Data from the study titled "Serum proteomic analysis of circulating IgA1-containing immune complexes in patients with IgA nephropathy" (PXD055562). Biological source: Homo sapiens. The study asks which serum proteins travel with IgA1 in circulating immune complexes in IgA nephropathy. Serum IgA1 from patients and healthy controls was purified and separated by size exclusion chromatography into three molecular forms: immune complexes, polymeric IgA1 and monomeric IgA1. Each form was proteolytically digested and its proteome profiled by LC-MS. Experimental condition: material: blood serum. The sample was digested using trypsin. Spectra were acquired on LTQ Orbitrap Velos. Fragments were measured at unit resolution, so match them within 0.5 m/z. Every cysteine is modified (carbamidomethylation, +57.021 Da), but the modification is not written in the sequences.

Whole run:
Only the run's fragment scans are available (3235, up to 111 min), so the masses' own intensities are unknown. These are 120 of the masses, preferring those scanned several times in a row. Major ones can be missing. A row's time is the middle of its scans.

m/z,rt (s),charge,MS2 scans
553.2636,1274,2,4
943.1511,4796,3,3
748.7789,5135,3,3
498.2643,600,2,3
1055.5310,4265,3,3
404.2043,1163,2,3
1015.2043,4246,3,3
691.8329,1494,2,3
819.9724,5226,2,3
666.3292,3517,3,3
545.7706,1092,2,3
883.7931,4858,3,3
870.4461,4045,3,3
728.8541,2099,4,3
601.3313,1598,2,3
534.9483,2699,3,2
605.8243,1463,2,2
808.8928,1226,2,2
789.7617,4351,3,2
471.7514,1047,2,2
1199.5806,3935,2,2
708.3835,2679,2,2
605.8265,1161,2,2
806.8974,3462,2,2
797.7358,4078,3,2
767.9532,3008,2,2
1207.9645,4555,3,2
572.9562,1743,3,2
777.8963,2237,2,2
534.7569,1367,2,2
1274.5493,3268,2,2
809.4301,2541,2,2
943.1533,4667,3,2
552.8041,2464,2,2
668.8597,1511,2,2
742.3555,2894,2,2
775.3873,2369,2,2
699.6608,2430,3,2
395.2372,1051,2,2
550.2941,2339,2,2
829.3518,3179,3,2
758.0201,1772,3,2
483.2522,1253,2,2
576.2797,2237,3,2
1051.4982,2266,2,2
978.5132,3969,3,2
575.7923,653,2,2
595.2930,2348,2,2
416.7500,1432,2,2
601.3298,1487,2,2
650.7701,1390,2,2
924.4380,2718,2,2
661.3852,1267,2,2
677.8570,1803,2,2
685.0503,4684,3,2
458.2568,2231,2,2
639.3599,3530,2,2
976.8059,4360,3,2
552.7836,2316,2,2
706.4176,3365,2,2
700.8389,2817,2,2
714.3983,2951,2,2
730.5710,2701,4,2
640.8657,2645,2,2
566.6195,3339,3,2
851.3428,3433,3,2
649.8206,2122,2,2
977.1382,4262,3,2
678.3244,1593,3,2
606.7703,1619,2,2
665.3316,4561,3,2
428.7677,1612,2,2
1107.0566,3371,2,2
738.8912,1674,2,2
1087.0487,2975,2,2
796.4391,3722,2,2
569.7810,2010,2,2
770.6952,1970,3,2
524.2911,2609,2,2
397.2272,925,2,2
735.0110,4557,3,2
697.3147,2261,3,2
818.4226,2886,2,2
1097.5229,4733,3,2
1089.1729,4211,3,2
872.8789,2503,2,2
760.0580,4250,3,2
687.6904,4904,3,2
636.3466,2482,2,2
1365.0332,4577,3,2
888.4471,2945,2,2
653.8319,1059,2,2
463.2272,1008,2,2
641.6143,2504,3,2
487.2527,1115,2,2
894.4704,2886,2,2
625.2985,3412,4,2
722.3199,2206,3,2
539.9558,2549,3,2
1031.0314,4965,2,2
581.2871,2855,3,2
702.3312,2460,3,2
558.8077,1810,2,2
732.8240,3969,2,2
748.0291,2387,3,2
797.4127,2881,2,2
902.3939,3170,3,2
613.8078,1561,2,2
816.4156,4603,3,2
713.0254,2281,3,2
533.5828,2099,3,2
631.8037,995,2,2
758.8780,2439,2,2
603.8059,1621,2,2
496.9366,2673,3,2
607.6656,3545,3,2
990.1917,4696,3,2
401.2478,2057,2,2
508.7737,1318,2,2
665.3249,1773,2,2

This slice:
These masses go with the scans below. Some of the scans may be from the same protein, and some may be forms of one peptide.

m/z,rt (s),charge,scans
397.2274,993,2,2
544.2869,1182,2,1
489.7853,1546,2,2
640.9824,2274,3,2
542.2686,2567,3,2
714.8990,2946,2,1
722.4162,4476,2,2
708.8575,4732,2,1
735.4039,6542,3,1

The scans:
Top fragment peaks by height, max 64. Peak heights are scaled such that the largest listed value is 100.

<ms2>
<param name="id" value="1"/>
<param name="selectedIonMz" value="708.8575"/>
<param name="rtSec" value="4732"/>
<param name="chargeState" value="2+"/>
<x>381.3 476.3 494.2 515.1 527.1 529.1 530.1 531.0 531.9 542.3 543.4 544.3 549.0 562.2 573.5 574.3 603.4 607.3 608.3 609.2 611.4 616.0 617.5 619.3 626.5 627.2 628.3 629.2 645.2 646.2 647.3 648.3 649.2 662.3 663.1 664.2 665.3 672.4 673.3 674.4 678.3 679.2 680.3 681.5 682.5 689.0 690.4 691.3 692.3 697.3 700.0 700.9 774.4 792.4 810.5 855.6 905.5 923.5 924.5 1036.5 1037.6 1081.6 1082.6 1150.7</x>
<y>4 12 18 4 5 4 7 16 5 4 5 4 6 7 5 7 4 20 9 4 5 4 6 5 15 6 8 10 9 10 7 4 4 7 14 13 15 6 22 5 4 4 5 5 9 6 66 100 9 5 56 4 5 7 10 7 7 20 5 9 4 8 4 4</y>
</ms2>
Proposed peptide: FSTPEFTILNTF
Estimated probability: 0.99
Assignments: 476.3: y4-H2O | 494.2: y4 | 562.2: b5 | 607.3: y5 | 608.3: y5 isotope | 690.4: y6-H2O | 691.3: b6-H2O or y6-NH3 | 700.0: prec-H2O++ | 792.4: b7-H2O | 810.5: b7 | 855.6: y7 | 905.5: b8-H2O | 923.5: b8 | 924.5: b8 isotope | 1036.5: b9 | 1037.6: b9 isotope | 1081.6: y9 | 1082.6: y9 isotope | 1150.7: b10

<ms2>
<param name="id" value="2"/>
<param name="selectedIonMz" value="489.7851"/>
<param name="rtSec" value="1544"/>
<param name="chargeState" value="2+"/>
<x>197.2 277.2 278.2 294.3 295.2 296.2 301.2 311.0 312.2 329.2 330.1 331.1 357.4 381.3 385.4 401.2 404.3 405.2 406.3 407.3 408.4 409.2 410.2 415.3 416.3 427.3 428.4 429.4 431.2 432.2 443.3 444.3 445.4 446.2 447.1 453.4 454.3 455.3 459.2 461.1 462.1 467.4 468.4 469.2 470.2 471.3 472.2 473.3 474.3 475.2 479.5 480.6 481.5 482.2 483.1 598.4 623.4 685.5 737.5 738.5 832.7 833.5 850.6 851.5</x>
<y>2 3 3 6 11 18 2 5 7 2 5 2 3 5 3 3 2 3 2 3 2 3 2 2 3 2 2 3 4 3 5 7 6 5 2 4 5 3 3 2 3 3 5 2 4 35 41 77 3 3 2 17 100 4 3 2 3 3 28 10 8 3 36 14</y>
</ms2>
Proposed peptide: QISDLKFK
Estimated probability: 0.70
Also possible: KLNELSFK [0.10]
Assignments (top candidate): 277.2: y2-NH3 | 294.3: y2 | 301.2: a3 | 312.2: b3-NH3 | 329.2: b3 | 404.3: y3-H2O | 427.3: b4-NH3 | 444.3: b4 | 480.6: prec-H2O++ | 685.5: b6 | 737.5: y6 | 738.5: y6 isotope | 850.6: y7 | 851.5: y7 isotope

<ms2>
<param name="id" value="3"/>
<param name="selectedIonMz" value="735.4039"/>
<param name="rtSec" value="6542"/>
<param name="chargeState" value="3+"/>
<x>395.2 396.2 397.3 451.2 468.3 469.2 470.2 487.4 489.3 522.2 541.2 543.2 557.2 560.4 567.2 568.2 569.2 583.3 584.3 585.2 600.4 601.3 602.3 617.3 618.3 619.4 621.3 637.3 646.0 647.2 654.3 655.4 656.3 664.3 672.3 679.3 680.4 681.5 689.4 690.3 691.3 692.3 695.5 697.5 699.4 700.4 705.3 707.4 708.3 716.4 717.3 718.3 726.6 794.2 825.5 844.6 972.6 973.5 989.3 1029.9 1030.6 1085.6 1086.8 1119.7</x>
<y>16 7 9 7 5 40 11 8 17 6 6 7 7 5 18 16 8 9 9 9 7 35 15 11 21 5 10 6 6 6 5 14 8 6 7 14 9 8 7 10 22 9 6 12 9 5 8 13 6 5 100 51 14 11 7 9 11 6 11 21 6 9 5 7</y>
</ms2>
Proposed peptide: NLQDLLQFIFQLIEDNIK
Estimated probability: 0.99
Assignments: 489.3: y4 | 560.4: y9++ | 600.4: y5-H2O | 601.3: y5-NH3 | 602.3: y5-NH3 isotope | 617.3: y10++ or b10++ | 618.3: y5 | 619.4: y5 isotope | 690.3: y11++ | 697.5: b6 | 794.2: b13++ | 825.5: b7 | 844.6: y7 | 972.6: y8 or b8 | 989.3: y16++ | 1029.9: b17++ | 1085.6: b9 | 1086.8: b9 isotope | 1119.7: y9

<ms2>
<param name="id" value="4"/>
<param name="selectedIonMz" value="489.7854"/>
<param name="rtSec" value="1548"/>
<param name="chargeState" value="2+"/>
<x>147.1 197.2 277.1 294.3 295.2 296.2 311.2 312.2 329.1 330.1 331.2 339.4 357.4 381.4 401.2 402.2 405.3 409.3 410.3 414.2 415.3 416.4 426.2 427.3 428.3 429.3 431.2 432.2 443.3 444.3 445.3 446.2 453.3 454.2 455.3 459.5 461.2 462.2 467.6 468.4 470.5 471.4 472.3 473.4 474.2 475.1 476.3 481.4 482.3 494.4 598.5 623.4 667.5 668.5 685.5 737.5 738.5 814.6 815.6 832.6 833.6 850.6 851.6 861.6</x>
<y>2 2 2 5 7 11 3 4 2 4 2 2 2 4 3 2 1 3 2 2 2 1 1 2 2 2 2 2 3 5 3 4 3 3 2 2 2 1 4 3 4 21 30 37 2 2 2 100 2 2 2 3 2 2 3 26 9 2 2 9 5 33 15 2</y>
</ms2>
Proposed peptide: KLNELSFK
Estimated probability: 0.90
Assignments: 294.3: y2 | 381.4: y3 | 476.3: y4-H2O | 623.4: y5 | 685.5: b6 | 737.5: y6 | 738.5: y6 isotope | 832.6: b7 | 850.6: y7 | 851.6: y7 isotope

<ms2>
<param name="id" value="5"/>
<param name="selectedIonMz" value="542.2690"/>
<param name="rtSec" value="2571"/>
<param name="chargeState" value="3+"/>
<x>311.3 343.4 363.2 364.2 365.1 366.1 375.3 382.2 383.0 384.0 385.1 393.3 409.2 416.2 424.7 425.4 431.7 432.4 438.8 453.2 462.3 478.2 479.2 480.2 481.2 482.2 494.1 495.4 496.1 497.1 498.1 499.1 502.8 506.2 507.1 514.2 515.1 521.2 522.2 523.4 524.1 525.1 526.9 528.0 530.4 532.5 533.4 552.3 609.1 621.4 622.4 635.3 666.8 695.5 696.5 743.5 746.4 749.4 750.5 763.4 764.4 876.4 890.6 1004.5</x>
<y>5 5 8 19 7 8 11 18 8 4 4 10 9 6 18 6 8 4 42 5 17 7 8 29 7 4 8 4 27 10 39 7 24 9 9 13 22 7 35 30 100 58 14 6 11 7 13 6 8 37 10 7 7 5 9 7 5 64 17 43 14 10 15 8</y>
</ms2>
Proposed peptide: YEVDQQIQVLM(+15.99)DK
Estimated probability: 0.99
Assignments: 311.3: y5++ | 364.2: a3 | 375.3: y6++ | 382.2: b6++ | 409.2: y3 | 431.7: y7++ | 438.8: b7++ | 496.1: y8++ | 502.8: b8++ | 507.1: b4 | 522.2: y4 | 552.3: b9++ | 621.4: y5 | 622.4: y5 isotope | 635.3: b5 | 666.8: y11++ | 749.4: y6 | 750.5: y6 isotope | 763.4: b6 | 764.4: b6 isotope | 876.4: b7 | 1004.5: b8

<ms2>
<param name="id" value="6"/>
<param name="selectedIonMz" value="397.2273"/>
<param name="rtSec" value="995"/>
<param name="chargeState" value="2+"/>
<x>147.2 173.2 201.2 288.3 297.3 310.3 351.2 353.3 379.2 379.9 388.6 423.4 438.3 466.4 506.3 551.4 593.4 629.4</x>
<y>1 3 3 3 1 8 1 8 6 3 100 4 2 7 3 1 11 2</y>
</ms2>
Proposed peptide: EAAVLYK
Estimated probability: 0.98
Assignments: 147.2: y1 | 173.2: a2 | 201.2: b2 | 310.3: y2 | 353.3: b4-H2O | 388.6: prec-H2O++ | 423.4: y3 | 466.4: b5-H2O | 593.4: y5 | 629.4: b6-H2O

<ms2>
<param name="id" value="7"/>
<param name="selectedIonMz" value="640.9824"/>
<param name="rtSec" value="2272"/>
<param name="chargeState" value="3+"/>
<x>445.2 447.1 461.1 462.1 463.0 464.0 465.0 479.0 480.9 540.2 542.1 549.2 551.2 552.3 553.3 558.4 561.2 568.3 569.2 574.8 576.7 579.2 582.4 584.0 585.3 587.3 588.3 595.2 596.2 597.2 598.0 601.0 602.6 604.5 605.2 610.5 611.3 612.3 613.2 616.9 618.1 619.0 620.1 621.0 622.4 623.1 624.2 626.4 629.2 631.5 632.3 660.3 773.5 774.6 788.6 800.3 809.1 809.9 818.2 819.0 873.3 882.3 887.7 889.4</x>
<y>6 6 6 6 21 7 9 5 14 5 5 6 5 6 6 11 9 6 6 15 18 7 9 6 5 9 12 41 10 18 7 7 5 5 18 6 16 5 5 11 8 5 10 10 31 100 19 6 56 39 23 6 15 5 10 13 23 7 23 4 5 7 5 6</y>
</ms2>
Proposed peptide: unassigned

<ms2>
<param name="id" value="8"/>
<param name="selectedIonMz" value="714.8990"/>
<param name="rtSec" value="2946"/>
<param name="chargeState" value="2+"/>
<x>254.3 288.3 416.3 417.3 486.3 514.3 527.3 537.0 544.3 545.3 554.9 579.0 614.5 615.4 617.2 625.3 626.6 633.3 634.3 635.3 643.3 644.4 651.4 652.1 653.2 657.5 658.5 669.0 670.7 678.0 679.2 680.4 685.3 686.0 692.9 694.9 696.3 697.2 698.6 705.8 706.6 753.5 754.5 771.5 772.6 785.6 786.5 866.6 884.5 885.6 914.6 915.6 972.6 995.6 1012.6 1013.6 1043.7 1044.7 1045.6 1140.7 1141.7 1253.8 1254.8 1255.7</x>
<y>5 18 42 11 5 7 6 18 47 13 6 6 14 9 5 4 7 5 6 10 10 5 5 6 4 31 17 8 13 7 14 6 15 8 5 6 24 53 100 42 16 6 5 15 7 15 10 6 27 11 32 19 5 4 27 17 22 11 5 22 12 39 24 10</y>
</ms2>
Proposed peptide: STKRAIEPCLPR isolated at M+1
Estimated probability: 0.90
Also possible: NAAEEQKLKLER [0.05]
Assignments (top candidate): 254.3: y2-H2O | 544.3: b5 | 545.3: y4 | 579.0: b10++ | 625.3: y5-NH3 | 657.5: b6 | 658.5: b6 isotope | 705.8: prec-H2O++ | 753.5: y6-H2O | 771.5: y6 | 772.6: y6 isotope | 786.5: b7 | 884.5: y7 | 885.6: y7 isotope | 1043.7: b9 | 1044.7: b9 isotope | 1253.8: b11 | 1254.8: b11 isotope

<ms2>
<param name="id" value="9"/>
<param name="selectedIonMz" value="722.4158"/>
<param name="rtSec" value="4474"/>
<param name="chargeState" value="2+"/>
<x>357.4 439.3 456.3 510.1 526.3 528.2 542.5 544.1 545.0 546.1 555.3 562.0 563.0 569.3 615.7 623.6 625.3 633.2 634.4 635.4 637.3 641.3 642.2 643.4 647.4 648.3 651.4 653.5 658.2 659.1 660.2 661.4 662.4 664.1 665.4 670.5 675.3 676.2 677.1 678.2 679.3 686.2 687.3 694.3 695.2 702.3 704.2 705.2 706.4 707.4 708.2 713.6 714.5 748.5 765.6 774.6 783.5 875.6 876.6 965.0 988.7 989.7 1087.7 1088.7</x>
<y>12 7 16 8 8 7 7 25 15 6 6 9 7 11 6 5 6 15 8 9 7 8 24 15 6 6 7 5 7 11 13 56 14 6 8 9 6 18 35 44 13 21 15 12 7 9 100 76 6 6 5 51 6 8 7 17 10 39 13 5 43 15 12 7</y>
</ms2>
Proposed peptide: QDLVITLPFELR
Estimated probability: 0.99
Assignments: 357.4: b3 | 439.3: b4-NH3 | 456.3: b4 | 569.3: b5 | 653.5: b6-NH3 | 661.4: y5 | 662.4: y5 isotope | 670.5: b6 | 713.6: prec-H2O++ | 765.6: b7-H2O | 774.6: y6 | 783.5: b7 | 875.6: y7 | 876.6: y7 isotope | 988.7: y8 | 989.7: y8 isotope | 1087.7: y9 | 1088.7: y9 isotope

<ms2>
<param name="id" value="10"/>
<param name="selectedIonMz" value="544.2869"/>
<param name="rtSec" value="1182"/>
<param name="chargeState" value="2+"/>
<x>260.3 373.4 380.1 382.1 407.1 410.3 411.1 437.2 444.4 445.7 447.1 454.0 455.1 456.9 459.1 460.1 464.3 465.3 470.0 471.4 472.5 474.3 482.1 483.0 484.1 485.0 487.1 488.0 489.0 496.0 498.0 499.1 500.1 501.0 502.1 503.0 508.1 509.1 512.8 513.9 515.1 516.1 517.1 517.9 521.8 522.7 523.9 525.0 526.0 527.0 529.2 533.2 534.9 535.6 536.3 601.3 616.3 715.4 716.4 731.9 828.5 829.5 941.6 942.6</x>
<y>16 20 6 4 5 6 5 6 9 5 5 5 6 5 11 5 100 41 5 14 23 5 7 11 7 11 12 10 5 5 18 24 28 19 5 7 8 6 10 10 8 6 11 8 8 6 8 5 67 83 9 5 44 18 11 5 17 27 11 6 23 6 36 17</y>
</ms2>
Proposed peptide: DKDQEVLLQ
Estimated probability: 0.98
Assignments: 260.3: y2 | 373.4: y3 | 472.5: y4 | 487.1: y8++ or b4 | 534.9: prec-H2O++ | 616.3: b5 | 715.4: b6 | 716.4: b6 isotope | 828.5: b7 | 829.5: b7 isotope | 941.6: b8 | 942.6: b8 isotope

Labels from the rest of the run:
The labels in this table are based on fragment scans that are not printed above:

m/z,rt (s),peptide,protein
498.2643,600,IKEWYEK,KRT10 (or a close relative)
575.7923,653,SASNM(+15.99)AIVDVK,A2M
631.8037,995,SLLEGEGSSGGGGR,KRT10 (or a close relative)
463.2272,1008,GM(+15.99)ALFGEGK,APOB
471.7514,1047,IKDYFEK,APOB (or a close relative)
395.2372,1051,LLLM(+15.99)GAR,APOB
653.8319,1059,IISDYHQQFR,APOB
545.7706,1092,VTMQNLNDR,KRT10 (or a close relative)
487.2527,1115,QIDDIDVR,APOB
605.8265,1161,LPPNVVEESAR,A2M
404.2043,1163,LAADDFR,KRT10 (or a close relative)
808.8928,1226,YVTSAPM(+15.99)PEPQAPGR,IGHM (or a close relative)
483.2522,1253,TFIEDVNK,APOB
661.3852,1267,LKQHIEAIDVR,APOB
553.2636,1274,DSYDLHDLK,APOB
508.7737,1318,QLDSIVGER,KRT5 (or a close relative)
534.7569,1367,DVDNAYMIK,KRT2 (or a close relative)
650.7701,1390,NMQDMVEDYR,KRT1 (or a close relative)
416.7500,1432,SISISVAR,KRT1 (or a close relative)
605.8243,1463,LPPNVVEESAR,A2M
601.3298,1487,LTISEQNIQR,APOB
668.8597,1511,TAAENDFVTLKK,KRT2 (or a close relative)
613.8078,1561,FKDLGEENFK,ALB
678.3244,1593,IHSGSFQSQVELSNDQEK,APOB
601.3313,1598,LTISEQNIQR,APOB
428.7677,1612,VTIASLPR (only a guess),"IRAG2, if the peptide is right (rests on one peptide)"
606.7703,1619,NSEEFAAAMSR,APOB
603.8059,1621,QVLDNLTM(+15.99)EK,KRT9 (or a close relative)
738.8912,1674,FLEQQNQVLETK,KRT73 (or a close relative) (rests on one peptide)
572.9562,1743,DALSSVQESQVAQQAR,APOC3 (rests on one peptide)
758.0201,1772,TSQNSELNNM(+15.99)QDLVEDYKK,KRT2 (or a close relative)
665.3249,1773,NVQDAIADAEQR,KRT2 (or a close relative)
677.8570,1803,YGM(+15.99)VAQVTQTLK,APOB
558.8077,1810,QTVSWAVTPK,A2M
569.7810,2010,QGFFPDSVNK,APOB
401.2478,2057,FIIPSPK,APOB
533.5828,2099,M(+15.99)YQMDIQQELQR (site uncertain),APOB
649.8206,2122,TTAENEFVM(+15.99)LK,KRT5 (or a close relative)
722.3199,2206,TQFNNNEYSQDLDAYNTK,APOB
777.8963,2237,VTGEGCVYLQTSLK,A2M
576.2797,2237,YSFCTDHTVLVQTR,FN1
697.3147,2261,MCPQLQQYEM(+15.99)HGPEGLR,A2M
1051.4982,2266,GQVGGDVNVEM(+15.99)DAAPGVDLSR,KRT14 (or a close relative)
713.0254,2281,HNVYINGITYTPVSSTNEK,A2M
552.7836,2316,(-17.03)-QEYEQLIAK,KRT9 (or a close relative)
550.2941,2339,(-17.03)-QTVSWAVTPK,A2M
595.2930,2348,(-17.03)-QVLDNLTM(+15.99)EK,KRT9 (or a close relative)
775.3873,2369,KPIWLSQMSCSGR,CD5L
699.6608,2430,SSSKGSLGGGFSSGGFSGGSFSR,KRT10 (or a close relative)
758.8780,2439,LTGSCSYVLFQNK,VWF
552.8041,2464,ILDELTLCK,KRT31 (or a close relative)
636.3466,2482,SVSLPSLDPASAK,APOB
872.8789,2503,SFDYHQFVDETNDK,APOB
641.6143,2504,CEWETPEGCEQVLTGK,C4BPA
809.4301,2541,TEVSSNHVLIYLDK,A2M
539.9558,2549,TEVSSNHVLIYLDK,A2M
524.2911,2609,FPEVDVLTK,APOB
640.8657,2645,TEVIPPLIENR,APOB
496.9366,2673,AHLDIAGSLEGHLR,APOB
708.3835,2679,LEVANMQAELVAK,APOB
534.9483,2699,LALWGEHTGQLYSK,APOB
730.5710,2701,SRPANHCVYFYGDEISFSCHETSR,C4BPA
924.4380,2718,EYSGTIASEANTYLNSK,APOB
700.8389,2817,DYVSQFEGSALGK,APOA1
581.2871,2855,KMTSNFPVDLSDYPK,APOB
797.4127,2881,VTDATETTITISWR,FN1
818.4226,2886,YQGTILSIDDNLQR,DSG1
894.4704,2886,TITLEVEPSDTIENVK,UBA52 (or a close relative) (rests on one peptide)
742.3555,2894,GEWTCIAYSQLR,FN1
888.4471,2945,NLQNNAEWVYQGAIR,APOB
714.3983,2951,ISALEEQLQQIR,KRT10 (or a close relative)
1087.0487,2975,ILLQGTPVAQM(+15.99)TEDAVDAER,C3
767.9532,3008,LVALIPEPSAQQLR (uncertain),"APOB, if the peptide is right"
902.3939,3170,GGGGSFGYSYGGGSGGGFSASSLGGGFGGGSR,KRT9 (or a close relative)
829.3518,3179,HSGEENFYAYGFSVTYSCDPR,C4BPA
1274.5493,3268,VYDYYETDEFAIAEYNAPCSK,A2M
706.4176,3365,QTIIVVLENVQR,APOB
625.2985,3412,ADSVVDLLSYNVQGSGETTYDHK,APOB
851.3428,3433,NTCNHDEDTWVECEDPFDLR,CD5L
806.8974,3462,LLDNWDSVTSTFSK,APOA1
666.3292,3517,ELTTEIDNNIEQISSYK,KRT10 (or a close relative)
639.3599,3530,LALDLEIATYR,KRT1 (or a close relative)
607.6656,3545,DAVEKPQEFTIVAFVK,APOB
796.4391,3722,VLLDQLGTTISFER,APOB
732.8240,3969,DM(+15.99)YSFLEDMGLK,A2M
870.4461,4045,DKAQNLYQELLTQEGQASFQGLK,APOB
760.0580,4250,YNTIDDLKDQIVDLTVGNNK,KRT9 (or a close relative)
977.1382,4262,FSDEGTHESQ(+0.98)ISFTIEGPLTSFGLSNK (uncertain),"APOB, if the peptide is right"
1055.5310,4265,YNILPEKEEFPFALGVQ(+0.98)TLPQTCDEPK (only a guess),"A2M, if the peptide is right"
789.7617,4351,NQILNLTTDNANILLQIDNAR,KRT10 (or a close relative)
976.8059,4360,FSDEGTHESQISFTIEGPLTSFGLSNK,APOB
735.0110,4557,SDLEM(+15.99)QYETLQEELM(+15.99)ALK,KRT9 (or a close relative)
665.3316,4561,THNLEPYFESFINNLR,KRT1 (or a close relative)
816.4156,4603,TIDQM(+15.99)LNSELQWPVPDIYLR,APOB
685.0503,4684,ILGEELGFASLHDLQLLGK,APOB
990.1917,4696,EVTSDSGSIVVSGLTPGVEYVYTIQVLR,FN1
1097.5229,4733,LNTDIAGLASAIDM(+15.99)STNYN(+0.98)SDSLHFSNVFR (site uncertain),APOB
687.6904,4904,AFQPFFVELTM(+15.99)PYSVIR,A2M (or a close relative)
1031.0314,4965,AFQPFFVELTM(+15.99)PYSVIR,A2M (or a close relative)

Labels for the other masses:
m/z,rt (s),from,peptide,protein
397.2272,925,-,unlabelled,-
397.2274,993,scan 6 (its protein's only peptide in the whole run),EAAVLYK,TTN (rests on one peptide)
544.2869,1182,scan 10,DKDQEVLLQ,APOB
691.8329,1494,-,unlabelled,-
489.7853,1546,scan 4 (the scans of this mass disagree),KLNELSFK,APOB
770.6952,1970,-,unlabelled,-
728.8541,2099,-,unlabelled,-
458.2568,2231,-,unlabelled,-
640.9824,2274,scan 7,unlabelled,-
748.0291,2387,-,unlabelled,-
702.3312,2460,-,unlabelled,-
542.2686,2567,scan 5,YEVDQQIQVLM(+15.99)DK,APOB
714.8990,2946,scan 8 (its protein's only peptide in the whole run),STKRAIEPCLPR isolated at M+1,GAS1 (rests on one peptide)
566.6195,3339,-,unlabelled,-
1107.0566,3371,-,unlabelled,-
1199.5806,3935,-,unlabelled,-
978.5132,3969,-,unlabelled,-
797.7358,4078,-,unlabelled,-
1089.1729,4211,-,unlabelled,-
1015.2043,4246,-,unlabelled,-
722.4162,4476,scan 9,QDLVITLPFELR,APOB
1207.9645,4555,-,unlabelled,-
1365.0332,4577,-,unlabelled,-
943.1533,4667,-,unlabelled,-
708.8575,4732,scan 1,FSTPEFTILNTF,APOB
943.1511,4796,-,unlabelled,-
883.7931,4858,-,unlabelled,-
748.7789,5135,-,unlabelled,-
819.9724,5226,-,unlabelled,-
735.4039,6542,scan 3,NLQDLLQFIFQLIEDNIK,APOB

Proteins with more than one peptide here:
- Scans 1, 3, 4, 5, 9 and 10: 6 peptides of Apolipoprotein B-100 (APOB, P04114). These scans cover residues 538-546, 2348-2360, 2403-2410, 2645-2656, 4247-4258 and 4298-4315 of its 4563 residues.